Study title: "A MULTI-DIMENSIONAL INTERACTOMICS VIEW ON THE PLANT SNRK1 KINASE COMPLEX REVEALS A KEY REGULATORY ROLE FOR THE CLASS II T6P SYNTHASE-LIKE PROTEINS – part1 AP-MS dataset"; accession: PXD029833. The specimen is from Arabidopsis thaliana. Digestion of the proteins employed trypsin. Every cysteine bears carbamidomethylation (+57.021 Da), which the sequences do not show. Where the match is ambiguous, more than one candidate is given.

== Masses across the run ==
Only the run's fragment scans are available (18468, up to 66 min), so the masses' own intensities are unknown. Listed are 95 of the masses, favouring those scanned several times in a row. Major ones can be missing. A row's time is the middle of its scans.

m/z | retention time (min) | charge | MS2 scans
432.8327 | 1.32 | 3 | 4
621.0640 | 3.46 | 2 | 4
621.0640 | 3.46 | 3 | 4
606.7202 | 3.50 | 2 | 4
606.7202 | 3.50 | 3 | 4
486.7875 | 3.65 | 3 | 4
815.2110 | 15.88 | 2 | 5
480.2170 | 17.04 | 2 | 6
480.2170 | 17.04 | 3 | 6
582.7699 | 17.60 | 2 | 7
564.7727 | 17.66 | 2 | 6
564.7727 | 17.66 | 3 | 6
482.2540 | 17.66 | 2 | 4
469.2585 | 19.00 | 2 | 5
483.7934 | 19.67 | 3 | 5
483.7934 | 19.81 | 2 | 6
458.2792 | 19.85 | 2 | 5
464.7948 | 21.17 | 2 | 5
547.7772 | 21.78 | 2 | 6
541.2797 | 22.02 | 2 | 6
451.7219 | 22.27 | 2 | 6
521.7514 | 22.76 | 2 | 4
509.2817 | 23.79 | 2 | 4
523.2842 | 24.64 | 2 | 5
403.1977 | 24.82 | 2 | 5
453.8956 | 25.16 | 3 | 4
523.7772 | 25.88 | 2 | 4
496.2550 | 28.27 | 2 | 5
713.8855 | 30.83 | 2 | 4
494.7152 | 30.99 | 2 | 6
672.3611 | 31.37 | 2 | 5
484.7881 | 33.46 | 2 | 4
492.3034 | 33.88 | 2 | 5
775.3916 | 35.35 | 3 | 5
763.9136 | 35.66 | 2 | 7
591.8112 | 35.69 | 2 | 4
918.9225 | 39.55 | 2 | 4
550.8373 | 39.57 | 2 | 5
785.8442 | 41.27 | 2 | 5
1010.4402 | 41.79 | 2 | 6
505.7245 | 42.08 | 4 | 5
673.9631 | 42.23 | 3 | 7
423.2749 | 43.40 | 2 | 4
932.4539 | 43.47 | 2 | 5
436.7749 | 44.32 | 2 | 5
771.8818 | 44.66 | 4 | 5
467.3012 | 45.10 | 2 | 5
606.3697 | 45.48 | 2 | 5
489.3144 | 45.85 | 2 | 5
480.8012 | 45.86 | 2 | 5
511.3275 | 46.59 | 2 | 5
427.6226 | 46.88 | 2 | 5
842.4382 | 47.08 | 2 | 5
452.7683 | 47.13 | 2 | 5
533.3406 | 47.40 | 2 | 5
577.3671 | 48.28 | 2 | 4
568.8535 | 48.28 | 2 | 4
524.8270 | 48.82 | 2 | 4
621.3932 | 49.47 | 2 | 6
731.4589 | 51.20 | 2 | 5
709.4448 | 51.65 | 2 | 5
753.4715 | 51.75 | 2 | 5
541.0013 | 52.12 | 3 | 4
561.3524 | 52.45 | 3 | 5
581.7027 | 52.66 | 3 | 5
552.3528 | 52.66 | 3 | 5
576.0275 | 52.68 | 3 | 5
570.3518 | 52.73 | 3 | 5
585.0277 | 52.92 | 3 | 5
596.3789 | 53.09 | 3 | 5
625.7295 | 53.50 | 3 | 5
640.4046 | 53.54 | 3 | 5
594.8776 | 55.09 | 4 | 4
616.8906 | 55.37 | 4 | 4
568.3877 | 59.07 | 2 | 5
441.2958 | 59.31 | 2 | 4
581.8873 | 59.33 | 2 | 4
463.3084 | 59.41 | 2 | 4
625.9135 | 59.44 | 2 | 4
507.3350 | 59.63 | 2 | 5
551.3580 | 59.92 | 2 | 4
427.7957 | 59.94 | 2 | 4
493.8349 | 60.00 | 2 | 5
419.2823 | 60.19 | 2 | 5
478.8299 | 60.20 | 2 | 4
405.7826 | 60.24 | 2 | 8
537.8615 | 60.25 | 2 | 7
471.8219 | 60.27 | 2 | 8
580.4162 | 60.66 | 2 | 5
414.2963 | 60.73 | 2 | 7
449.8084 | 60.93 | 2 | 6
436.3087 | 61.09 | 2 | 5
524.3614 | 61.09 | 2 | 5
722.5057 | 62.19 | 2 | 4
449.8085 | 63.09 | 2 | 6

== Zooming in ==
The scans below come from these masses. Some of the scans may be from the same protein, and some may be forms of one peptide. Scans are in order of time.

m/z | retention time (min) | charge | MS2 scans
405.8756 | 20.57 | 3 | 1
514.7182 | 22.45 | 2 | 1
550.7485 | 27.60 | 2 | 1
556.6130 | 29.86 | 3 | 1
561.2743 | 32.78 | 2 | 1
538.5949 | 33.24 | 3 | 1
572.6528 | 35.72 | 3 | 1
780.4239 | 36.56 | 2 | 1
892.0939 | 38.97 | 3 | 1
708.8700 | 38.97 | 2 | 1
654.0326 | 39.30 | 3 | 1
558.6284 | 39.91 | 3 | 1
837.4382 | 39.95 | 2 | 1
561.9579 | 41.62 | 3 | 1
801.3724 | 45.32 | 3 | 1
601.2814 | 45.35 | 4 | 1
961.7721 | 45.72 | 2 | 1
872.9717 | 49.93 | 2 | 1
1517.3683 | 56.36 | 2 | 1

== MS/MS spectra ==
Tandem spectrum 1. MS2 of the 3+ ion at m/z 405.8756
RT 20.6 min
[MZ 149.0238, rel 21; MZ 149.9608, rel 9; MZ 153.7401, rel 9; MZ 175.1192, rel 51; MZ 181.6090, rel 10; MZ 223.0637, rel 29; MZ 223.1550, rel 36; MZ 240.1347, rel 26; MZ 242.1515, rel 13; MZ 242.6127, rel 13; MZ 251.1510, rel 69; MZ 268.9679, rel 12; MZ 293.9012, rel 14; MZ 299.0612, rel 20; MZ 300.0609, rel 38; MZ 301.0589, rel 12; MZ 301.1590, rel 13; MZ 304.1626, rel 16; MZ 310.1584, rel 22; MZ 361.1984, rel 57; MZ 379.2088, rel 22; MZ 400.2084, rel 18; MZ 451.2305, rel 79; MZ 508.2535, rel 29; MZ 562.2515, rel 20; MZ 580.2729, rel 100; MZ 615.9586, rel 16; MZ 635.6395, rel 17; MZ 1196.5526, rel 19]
Interpreted peaks:
* 175.1192 = y1
* 304.1626 = y2
* 451.2305 = y3
* 580.2729 = y4
* 251.1510 = b2
* 379.2088 = b3
* 508.2535 = b4
* 361.1984 = b3-H2O
* 223.1550 = a2
* 242.1515 = int(LQ)
Top hit: HLQEKEFER (secure)

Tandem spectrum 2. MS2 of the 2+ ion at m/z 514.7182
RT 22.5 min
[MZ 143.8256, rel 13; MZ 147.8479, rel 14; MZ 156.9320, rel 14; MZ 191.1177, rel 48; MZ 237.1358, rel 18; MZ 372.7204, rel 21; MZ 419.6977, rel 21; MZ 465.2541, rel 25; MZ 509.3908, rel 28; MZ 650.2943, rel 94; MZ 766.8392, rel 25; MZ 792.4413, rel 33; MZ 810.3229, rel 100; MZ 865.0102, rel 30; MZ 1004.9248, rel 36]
Interpreted peaks:
* 650.2943 = y5
* 810.3229 = y6
* 191.1177 = a2
Top hit: AFCSVECR (probable)

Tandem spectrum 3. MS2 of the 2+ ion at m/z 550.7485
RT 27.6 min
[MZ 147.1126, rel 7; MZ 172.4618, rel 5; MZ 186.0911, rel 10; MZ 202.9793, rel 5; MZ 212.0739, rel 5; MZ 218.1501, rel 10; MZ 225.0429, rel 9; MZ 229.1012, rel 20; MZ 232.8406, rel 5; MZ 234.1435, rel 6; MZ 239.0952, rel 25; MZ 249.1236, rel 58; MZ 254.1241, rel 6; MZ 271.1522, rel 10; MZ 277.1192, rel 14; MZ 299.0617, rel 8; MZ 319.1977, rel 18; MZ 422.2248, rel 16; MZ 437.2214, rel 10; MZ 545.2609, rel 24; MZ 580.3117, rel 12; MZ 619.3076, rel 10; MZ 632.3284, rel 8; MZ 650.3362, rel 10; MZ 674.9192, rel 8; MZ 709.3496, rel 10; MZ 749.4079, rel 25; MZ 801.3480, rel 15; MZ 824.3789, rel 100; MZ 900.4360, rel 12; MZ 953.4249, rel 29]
Interpreted peaks:
* 147.1126 = y1
* 218.1501 = y2
* 319.1977 = y3
* 580.3117 = y5
* 709.3496 = y6
* 824.3789 = y7
* 953.4249 = y8
* 277.1192 = b2
* 249.1236 = a2
Top hit: FEDENFTAK (secure)

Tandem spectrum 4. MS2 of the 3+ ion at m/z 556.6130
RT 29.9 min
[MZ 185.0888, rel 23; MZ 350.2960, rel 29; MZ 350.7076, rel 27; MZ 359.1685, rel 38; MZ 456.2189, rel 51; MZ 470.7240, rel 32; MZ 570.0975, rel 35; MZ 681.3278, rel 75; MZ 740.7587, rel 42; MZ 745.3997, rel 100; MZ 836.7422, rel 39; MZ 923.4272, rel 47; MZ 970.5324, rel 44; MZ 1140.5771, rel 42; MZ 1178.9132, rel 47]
Interpreted peaks:
* 745.3997 = y6
* 359.1685 = b3
* 456.2189 = b4
* 681.3278 = b6
* 923.4272 = b8
Top hit: SRDPPQQNPSWISR (probable)

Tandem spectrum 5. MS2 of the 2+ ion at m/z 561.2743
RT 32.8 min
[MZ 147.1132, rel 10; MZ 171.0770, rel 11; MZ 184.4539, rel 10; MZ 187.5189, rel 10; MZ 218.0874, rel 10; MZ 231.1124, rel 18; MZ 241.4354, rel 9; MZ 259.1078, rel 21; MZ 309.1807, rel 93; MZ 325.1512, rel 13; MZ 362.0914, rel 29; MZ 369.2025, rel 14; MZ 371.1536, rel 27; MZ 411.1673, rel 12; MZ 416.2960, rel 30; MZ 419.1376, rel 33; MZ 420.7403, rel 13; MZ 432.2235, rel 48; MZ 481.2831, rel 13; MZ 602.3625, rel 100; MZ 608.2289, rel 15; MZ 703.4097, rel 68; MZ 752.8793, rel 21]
Interpreted peaks:
* 147.1132 = y1
* 416.2960 = y3
* 602.3625 = y5
* 703.4097 = y6
* 432.2235 = y7++
* 259.1078 = b2
* 419.1376 = b3
* 231.1124 = a2
Top hit: [Gln->pyro-Glu]-QFCTGELRK (secure)

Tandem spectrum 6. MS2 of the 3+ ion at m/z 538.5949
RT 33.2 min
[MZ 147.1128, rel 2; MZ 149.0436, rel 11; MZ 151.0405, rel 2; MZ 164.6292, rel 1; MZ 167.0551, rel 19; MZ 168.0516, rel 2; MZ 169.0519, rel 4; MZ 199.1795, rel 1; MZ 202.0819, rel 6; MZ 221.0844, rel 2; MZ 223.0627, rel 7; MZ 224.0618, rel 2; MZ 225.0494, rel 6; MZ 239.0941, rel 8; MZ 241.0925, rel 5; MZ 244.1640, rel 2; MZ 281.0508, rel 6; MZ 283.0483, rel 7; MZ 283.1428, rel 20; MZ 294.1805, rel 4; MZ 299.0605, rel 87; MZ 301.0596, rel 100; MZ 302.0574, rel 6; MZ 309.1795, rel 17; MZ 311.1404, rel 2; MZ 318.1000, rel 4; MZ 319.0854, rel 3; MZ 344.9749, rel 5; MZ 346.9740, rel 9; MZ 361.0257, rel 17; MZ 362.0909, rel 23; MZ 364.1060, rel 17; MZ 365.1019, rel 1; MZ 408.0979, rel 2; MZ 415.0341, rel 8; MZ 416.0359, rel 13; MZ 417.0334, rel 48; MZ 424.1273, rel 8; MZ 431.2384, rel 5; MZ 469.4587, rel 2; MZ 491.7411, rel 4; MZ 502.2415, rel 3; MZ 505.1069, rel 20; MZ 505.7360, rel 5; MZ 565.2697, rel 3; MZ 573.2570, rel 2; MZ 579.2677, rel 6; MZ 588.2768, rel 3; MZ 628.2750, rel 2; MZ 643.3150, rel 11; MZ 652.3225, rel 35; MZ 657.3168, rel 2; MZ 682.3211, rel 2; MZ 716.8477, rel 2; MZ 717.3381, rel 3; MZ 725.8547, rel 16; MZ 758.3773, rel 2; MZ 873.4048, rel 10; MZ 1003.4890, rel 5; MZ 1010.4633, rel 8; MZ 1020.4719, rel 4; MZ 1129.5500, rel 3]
Interpreted peaks:
* 147.1128 = y1
* 294.1805 = y2
* 431.2384 = y3
* 1003.4890 = y8
* 502.2415 = y8++
* 652.3225 = y11++
* 725.8547 = y12++
* 311.1404 = b2
* 643.3150 = y11-H2O++
* 716.8477 = y12-H2O++
* 717.3381 = y12-NH3++
* 283.1428 = a2
Top hit: YFSNVSVRDDHFK (secure)

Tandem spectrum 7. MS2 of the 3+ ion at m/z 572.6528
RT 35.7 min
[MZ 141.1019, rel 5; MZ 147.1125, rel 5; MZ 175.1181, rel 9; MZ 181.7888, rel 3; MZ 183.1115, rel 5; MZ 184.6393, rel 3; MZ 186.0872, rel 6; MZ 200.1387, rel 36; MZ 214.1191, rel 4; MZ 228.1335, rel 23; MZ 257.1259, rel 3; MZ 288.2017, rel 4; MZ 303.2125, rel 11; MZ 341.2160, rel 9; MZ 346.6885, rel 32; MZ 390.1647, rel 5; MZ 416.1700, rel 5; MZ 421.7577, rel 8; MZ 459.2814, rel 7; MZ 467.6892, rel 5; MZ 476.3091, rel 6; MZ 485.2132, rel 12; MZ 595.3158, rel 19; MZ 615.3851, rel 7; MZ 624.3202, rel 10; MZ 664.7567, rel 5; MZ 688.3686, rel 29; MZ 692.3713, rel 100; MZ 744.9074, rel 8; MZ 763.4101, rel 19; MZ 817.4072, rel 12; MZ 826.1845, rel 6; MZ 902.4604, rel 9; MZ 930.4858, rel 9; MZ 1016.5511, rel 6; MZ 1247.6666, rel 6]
Interpreted peaks:
* 175.1181 = y1
* 303.2125 = y2
* 595.3158 = y4
* 692.3713 = y5
* 346.6885 = y5++
* 763.4101 = y6
* 624.3202 = y11++
* 688.3686 = y12++
* 744.9074 = y13++
* 228.1335 = b2
* 341.2160 = b3
* 930.4858 = y8-H2O
* 200.1387 = a2
* 186.0872 = int(GQ)
* 390.1647 = int(PYE)
Top hit: NLIKEVAGQAPYEKR (secure)

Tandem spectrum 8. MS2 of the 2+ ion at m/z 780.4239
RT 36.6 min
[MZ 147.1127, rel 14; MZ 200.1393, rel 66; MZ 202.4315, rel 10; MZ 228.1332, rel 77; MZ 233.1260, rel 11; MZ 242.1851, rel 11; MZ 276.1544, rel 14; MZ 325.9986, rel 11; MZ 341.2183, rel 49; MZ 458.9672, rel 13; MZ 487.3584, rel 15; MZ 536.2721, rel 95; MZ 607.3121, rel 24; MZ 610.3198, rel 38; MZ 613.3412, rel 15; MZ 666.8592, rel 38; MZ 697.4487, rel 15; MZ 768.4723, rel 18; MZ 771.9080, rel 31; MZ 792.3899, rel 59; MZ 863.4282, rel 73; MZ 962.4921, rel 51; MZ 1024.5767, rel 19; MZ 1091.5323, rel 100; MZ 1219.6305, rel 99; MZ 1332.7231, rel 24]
Compared with scan 7, the neutral mass is about 156.10 Da lighter. Recurring here: scan 7's b2 and b3. Moved by the same mass, divided by the ion's charge: scan 7's y2 to 147.1127 (y1 here), y5 to 536.2721 (y4 here), y6 to 607.3121 (y5 here), y12++ to 610.3198 (y11++ here), y13++ to 666.8592 (y12++ here).
Interpreted peaks:
* 147.1127 = y1
* 276.1544 = y2
* 536.2721 = y4
* 607.3121 = y5
* 792.3899 = y7
* 863.4282 = y8
* 962.4921 = y9
* 1091.5323 = y10
* 1219.6305 = y11
* 610.3198 = y11++
* 1332.7231 = y12
* 666.8592 = y12++
* 228.1332 = b2
* 341.2183 = b3
* 768.4723 = b7
* 1024.5767 = b10
* 200.1393 = a2
* 771.9080 = p-NH3++
* 242.1851 = int(IK)
Top hit: NLIKEVAGQAPYEK (secure)

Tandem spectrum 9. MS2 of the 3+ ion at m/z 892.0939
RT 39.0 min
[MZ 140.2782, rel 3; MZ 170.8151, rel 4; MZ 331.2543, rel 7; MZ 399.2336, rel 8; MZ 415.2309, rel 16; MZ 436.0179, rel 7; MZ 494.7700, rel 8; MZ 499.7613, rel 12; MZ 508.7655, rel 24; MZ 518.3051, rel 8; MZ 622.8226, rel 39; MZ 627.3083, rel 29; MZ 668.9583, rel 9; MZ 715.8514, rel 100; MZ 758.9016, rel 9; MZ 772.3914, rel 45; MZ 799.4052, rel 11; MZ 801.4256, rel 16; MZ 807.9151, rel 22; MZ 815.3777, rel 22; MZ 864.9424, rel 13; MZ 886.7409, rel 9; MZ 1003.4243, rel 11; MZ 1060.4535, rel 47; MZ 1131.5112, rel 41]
Interpreted peaks:
* 415.2309 = y4
* 627.3083 = y6
* 815.3777 = y8
* 1003.4243 = y10
* 1060.4535 = y11
* 1131.5112 = y12
* 399.2336 = b3
* 801.4256 = b7
* 508.7655 = b9++
* 622.8226 = b11++
* 715.8514 = b13++
* 772.3914 = b14++
* 807.9151 = b15++
* 864.9424 = b17++
* 499.7613 = b9-H2O++
* 799.4052 = b15-NH3++
Top hit: IERPAPHSQLDADLAGGMGMPDNGPK (probable)

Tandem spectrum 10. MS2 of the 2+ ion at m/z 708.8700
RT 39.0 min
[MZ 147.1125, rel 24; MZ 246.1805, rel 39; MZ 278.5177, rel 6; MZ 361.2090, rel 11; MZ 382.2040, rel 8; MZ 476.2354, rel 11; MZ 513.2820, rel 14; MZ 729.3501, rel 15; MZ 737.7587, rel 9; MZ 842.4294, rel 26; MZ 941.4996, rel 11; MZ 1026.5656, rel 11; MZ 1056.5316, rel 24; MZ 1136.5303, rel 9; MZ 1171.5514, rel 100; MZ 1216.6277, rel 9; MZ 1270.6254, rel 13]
Interpreted peaks:
* 147.1125 = y1
* 246.1805 = y2
* 361.2090 = y3
* 476.2354 = y4
* 729.3501 = b6
* 842.4294 = b7
* 941.4996 = b8
* 1056.5316 = b9
* 1171.5514 = b10
* 1270.6254 = b11
Top hit: TRDLENLVDDVK (secure)

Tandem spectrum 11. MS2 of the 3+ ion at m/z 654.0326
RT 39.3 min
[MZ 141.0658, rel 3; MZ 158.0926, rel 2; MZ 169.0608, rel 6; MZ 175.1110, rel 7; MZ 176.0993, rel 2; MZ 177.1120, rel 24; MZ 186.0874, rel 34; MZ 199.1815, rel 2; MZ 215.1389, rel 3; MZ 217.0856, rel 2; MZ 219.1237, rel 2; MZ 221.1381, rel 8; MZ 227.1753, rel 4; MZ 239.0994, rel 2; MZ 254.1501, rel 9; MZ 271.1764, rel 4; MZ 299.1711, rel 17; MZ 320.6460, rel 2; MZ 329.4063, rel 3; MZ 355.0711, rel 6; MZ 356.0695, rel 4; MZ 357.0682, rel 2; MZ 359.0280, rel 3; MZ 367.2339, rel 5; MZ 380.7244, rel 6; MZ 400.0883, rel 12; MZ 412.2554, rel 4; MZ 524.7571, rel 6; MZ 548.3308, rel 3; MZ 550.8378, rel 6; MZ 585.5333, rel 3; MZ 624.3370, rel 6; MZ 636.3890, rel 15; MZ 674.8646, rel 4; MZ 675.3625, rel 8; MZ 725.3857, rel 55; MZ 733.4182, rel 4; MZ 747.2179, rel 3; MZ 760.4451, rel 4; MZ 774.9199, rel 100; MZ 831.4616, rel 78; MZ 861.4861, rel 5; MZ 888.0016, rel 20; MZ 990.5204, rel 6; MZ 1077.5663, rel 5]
Interpreted peaks:
* 760.4451 = y6
* 380.7244 = y6++
* 1077.5663 = y9
* 624.3370 = y11++
* 674.8646 = y12++
* 725.3857 = y13++
* 774.9199 = y14++
* 831.4616 = y15++
* 888.0016 = y16++
* 186.0874 = b2
* 299.1711 = b3
* 412.2554 = b4
* 169.0608 = b2-NH3
* 158.0926 = a2
* 271.1764 = a3
* 199.1815 = int(II-CO)
* 227.1753 = int(II)
Top hit: ANIIVTTAVTTDTTNLRR (probable)

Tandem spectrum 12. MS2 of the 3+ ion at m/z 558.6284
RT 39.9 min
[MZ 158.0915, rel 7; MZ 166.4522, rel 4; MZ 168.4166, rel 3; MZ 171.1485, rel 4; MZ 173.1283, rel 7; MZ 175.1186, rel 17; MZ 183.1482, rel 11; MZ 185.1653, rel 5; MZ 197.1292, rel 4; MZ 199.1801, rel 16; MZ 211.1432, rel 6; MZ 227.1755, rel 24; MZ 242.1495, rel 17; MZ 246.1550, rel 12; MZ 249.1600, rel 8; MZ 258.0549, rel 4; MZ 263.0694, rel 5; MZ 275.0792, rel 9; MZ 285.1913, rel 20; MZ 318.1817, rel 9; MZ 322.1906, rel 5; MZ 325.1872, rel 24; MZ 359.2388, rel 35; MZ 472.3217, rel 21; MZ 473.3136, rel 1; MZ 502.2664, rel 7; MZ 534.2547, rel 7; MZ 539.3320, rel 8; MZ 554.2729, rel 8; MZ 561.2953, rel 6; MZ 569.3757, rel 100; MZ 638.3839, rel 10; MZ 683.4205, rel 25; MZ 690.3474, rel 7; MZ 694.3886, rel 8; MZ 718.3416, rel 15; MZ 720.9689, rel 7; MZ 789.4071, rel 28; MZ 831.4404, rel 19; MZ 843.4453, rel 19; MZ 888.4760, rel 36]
Interpreted peaks:
* 175.1186 = y1
* 246.1550 = y2
* 359.2388 = y3
* 472.3217 = y4
* 569.3757 = y5
* 285.1913 = y5++
* 683.4205 = y6
* 843.4453 = y7
* 502.2664 = b4
* 718.3416 = b6
* 158.0915 = y1-NH3
* 690.3474 = a6
* 183.1482 = int(PI-CO)
* 199.1801 = int(II-CO)
* 211.1432 = int(PI)
* 227.1755 = int(II)
* 275.0792 = int(CN)
* 325.1872 = int(NPI)
Top hit: MKELESLCNPIIAR (secure)

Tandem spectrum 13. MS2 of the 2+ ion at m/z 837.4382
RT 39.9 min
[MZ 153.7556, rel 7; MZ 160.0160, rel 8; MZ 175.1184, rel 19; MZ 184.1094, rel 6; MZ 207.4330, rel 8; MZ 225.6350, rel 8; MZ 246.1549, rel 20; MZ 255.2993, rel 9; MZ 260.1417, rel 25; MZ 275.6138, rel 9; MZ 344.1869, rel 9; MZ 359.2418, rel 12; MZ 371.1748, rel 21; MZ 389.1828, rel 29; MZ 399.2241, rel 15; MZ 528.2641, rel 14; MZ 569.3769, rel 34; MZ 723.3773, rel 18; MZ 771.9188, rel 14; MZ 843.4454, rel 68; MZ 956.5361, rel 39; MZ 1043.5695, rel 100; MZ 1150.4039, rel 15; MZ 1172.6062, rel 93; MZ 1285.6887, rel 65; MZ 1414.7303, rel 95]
Same neutral mass as scan 12, at another charge and at about the same time. Recurring here: scan 12's y1, y2, y3, y5 and y7.
Interpreted peaks:
* 175.1184 = y1
* 246.1549 = y2
* 359.2418 = y3
* 569.3769 = y5
* 843.4454 = y7
* 956.5361 = y8
* 1043.5695 = y9
* 1172.6062 = y10
* 1285.6887 = y11
* 1414.7303 = y12
* 771.9188 = y13++
* 260.1417 = b2
* 389.1828 = b3
* 371.1748 = b3-H2O
Top hit: MKELESLCNPIIAR (secure)

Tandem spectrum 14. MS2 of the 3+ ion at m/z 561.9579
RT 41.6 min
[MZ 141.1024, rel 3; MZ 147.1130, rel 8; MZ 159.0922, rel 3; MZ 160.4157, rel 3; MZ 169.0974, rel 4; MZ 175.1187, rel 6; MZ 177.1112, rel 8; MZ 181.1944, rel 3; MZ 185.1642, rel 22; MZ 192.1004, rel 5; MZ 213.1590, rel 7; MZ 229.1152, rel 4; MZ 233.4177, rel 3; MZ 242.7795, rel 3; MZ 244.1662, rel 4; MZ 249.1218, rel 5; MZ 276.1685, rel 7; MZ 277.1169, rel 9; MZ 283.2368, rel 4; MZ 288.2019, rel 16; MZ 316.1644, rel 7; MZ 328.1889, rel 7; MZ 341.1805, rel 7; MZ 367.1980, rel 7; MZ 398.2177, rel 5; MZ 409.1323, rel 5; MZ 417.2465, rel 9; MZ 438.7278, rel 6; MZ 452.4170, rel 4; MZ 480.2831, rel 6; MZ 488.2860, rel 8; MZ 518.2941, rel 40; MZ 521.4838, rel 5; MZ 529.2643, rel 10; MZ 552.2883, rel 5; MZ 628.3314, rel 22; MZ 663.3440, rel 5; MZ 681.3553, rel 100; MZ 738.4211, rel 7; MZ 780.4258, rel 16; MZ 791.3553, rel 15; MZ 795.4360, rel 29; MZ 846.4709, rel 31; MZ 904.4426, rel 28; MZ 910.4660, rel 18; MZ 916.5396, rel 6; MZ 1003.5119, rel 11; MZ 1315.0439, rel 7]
Interpreted peaks:
* 175.1187 = y1
* 288.2019 = y2
* 417.2465 = y3
* 518.2941 = y4
* 681.3553 = y5
* 341.1805 = y5++
* 780.4258 = y6
* 277.1169 = b2
* 791.3553 = b7
* 904.4426 = b8
* 1003.5119 = b9
* 663.3440 = y5-H2O
* 249.1218 = a2
* 185.1642 = int(LV-CO)
* 213.1590 = int(LV)
* 328.1889 = int(DLV)
Top hit: FEVKGDDLVYTELR (secure)

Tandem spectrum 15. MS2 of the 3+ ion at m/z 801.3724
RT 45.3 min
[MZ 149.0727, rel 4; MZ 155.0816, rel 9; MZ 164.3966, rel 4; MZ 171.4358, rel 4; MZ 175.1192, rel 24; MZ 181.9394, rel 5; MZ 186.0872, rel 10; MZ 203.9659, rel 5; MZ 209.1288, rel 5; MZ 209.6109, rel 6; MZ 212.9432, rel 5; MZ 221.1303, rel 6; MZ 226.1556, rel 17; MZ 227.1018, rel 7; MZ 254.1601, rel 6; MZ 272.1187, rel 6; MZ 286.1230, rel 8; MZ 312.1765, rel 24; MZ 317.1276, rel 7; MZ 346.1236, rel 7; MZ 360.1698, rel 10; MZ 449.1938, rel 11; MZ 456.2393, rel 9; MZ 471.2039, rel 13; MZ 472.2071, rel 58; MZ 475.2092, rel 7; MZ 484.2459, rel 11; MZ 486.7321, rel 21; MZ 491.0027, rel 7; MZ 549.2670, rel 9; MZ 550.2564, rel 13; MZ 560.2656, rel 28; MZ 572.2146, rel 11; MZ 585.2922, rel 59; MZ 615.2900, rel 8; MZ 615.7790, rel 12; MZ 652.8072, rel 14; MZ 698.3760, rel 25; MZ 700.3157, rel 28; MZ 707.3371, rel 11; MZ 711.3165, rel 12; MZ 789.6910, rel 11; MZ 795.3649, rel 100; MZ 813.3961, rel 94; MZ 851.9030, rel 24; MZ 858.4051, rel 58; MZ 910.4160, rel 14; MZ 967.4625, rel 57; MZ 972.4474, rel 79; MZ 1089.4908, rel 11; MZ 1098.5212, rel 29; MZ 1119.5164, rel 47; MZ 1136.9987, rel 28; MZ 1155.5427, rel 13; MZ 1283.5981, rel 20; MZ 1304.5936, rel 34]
Interpreted peaks:
* 175.1192 = y1
* 312.1765 = y2
* 472.2071 = y3
* 698.3760 = y5
* 858.4051 = y6
* 972.4474 = y7
* 486.7321 = y7++
* 1119.5164 = y8
* 560.2656 = y8++
* 1304.5936 = y10
* 652.8072 = y10++
* 795.3649 = y13++
* 851.9030 = y14++
* 226.1556 = b2
* 456.2393 = b4
* 585.2922 = b5
* 700.3157 = b6
* 813.3961 = b7
* 967.4625 = b9
* 484.2459 = b9++
* 1098.5212 = b10
* 1155.5427 = b11
* 1283.5981 = b12
* 615.7790 = y9-NH3++
* 209.1288 = b2-NH3
* 155.0816 = int(PG)
* 186.0872 = int(GQ)
* 227.1018 = int(PE)
* 286.1230 = int(PGM)
* 317.1276 = int(MGQ)
* 346.1236 = int(TED)
* 471.2039 = int(PGMGQ)
Top hit: KPETEDLPGMGQFNCLLCHR (secure)

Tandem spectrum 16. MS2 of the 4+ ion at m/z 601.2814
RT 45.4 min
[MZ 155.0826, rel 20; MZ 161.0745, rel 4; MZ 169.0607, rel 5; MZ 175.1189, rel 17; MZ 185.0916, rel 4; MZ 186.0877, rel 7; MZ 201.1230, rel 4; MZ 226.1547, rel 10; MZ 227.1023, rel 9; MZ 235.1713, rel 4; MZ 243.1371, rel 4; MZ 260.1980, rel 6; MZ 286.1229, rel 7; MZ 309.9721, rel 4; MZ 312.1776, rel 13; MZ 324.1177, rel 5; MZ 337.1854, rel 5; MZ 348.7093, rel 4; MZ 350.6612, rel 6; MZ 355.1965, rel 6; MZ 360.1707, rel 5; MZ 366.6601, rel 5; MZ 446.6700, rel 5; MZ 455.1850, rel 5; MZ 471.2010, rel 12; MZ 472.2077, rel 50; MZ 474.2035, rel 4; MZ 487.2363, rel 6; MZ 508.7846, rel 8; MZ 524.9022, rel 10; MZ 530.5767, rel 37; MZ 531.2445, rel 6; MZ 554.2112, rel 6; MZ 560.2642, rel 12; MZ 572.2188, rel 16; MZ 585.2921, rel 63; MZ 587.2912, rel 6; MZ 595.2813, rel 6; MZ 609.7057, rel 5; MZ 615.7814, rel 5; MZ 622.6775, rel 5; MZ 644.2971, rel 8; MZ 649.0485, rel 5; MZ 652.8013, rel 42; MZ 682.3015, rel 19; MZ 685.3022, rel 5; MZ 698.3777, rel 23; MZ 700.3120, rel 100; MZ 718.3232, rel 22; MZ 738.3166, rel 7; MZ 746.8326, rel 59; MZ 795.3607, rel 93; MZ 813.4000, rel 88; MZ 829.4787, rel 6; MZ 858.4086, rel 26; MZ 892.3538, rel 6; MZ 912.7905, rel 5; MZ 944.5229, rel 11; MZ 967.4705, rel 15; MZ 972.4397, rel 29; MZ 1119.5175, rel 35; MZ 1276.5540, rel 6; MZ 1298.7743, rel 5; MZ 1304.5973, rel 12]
The same neutral mass as scan 15, in a different charge state and at about the same time. Shared peaks include that scan's y5, y6, y7, y8, y8++, y10, y10++ and y13++.
Interpreted peaks:
* 175.1189 = y1
* 312.1776 = y2
* 472.2077 = y3
* 698.3777 = y5
* 858.4086 = y6
* 972.4397 = y7
* 1119.5175 = y8
* 560.2642 = y8++
* 1304.5973 = y10
* 652.8013 = y10++
* 718.3232 = y11++
* 746.8326 = y12++
* 795.3607 = y13++
* 530.5767 = y13+++
* 226.1547 = b2
* 355.1965 = b3
* 585.2921 = b5
* 700.3120 = b6
* 350.6612 = b6++
* 813.4000 = b7
* 967.4705 = b9
* 455.1850 = y3-NH3
* 615.7814 = y9-NH3++
* 738.3166 = y12-NH3++
* 337.1854 = b3-H2O
* 682.3015 = b6-H2O
* 155.0826 = int(PG)
* 186.0877 = int(GQ)
* 227.1023 = int(PE)
* 286.1229 = int(PGM)
* 471.2010 = int(PGMGQ)
* 572.2188 = int(PETED)
* 685.3022 = int(PETEDL)
Top hit: KPETEDLPGMGQFNCLLCHR (secure)

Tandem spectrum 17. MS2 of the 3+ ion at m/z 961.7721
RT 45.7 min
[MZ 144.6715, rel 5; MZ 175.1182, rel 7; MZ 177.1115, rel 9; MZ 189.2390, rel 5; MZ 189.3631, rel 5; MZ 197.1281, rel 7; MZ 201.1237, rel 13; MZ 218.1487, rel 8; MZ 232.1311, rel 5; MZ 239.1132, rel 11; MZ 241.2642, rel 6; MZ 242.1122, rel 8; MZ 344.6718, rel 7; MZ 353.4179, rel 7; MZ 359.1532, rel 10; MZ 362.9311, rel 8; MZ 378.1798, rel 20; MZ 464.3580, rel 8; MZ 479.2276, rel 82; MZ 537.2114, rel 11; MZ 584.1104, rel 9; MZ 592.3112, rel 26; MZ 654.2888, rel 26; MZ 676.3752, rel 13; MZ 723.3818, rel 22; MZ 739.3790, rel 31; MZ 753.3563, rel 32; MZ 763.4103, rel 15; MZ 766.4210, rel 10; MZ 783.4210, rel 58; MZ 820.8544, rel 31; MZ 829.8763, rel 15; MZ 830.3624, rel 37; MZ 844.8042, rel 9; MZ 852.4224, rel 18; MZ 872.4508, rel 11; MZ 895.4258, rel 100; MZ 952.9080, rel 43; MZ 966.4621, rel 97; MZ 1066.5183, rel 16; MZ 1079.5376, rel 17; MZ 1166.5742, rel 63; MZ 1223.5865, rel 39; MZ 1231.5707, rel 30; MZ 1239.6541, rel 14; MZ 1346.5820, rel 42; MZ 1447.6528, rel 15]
Interpreted peaks:
* 218.1487 = y2
* 378.1798 = y3
* 479.2276 = y4
* 592.3112 = y5
* 739.3790 = y6
* 1231.5707 = y10
* 1346.5820 = y11
* 1447.6528 = y12
* 829.8763 = y14++
* 239.1132 = b2
* 676.3752 = b7
* 763.4103 = b8
* 1079.5376 = b11
* 1166.5742 = b12
* 1223.5865 = b13
* 201.1237 = y2-NH3
* 820.8544 = y14-H2O++
* 242.1122 = int(SGP)
Top hit: HTGPGLLSMANSGPNTN[Deamidated]GCQFFITCAK selected as M+2 (probable)

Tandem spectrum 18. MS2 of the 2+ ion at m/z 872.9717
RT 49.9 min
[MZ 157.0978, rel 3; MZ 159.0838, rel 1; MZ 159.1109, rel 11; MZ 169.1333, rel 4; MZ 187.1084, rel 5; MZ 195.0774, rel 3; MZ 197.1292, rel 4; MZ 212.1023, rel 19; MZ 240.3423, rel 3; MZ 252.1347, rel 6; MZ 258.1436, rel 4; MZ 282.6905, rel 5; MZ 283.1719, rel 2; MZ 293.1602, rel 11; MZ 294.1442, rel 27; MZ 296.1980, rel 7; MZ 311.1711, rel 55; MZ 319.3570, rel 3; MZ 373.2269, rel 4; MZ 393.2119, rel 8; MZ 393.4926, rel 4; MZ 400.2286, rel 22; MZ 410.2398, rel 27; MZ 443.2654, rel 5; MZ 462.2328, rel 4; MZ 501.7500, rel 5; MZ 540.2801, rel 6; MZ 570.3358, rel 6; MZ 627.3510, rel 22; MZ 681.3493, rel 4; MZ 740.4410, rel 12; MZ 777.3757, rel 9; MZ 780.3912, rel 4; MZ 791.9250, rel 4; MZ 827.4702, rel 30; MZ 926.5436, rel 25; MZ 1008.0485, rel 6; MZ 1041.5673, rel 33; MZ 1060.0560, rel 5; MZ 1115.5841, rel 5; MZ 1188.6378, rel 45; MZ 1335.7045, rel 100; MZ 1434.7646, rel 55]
Interpreted peaks:
* 400.2286 = y4
* 570.3358 = y6
* 627.3510 = y7
* 740.4410 = y8
* 827.4702 = y9
* 926.5436 = y10
* 1041.5673 = y11
* 1188.6378 = y12
* 1335.7045 = y13
* 1434.7646 = y14
* 212.1023 = b2
* 311.1711 = b3
* 410.2398 = b4
* 195.0774 = b2-NH3
* 293.1602 = b3-H2O
* 294.1442 = b3-NH3
* 393.2119 = b4-NH3
* 540.2801 = b5-NH3
* 283.1719 = a3
* 159.1109 = int(VS-CO)
* 169.1333 = int(PV-CO)
* 187.1084 = int(VS)
* 197.1292 = int(PV)
* 258.1436 = int(SIG)
* 296.1980 = int(PVV)
* 443.2654 = int(PVVF)
Top hit: NPVVFFDVSIGGIPAGR (secure)

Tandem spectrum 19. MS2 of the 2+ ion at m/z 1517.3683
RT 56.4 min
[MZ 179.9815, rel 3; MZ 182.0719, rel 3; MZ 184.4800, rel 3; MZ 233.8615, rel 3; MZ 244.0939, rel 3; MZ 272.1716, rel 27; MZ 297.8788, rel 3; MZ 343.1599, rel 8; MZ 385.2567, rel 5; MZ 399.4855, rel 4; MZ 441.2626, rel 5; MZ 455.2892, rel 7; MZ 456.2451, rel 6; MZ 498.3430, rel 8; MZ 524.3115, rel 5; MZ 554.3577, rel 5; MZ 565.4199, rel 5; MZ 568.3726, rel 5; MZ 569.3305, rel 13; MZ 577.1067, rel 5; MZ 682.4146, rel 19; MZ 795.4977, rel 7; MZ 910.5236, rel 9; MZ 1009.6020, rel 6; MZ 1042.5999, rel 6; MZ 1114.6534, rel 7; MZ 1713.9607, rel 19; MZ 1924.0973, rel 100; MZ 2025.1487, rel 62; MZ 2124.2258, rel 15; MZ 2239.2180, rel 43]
Interpreted peaks:
* 272.1716 = y2
* 385.2567 = y3
* 498.3430 = y4
* 1042.5999 = y10
* 1713.9607 = y17
* 1924.0973 = y19
* 2025.1487 = y20
* 2124.2258 = y21
* 2239.2180 = y22
* 343.1599 = b3
* 456.2451 = b4
* 569.3305 = b5
* 682.4146 = b6
* 795.4977 = b7
* 910.5236 = b8
* 1009.6020 = b9
* 244.0939 = int(QD)
* 455.2892 = int(DLLL)
Top hit: VQDLLLLDVTPLSLGLETAGGVMTVLIPR (probable)

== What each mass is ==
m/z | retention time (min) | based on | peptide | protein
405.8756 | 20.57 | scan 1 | HLQEKEFER | G-patch domain-containing protein (Q9FNN4)
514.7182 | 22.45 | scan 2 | AFCSVECR | FLZ15
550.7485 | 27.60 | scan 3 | FEDENFTAK | CYP22
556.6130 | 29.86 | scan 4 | SRDPPQQNPSWISR | KAKU4
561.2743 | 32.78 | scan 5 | [Gln->pyro-Glu]-QFCTGELRK | CYP22
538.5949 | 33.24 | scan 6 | YFSNVSVRDDHFK | Expressed protein (Q9SJL4)
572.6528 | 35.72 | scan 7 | NLIKEVAGQAPYEKR | RPL36C (or a close relative)
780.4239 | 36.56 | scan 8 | NLIKEVAGQAPYEK | RPL36C (or a close relative)
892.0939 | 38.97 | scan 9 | IERPAPHSQLDADLAGGMGMPDNGPK | Expressed protein (Q9SJL4)
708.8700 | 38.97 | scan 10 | TRDLENLVDDVK | AT5G14540 protein (B9DHK3)
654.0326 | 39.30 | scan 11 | ANIIVTTAVTTDTTNLRR | FLZ15
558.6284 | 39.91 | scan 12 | MKELESLCNPIIAR | HSP70-4
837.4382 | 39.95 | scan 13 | MKELESLCNPIIAR | HSP70-4
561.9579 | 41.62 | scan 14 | FEVKGDDLVYTELR | Expressed protein (Q9SJL4)
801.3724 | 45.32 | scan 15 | KPETEDLPGMGQFNCLLCHR | Expressed protein (Q9SJL4)
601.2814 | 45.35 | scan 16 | KPETEDLPGMGQFNCLLCHR | Expressed protein (Q9SJL4)
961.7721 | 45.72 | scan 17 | HTGPGLLSMANSGPNTN[Deamidated]GCQFFITCAK selected as M+2 | CYP22
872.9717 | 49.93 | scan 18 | NPVVFFDVSIGGIPAGR | CYP22
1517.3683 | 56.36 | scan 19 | VQDLLLLDVTPLSLGLETAGGVMTVLIPR | HSP70-4

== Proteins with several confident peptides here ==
- Scans 2 and 11: 2 peptides of FCS-Like Zinc finger 15 (FLZ15, Q9FH22). These scans cover residues 44-61 and 93-100 of its 150 residues.
- Scans 3, 5, 17 and 18: 4 peptides of Peptidyl-prolyl cis-trans isomerase CYP22 (CYP22, Q9ZVJ4). These scans cover residues 31-47, 66-74 and 116-151 of its 199 residues.
- Scans 6, 9, 14, 15 and 16: 4 peptides of Expressed protein (At2g36930, Q9SJL4). These scans cover residues 24-37, 66-78, 126-145 and 169-194 of its 198 residues.
- Scans 7 and 8: 2 peptides of Large ribosomal subunit protein eL36x (RPL36C, Q9LZ57). These scans cover residues 41-55 of its 108 residues. Each could also come from a close relative.
- Scans 12, 13 and 19: 2 peptides of Heat shock 70 kDa protein 4 (HSP70-4, Q9LHA8). These scans cover residues 394-422 and 602-615 of its 650 residues.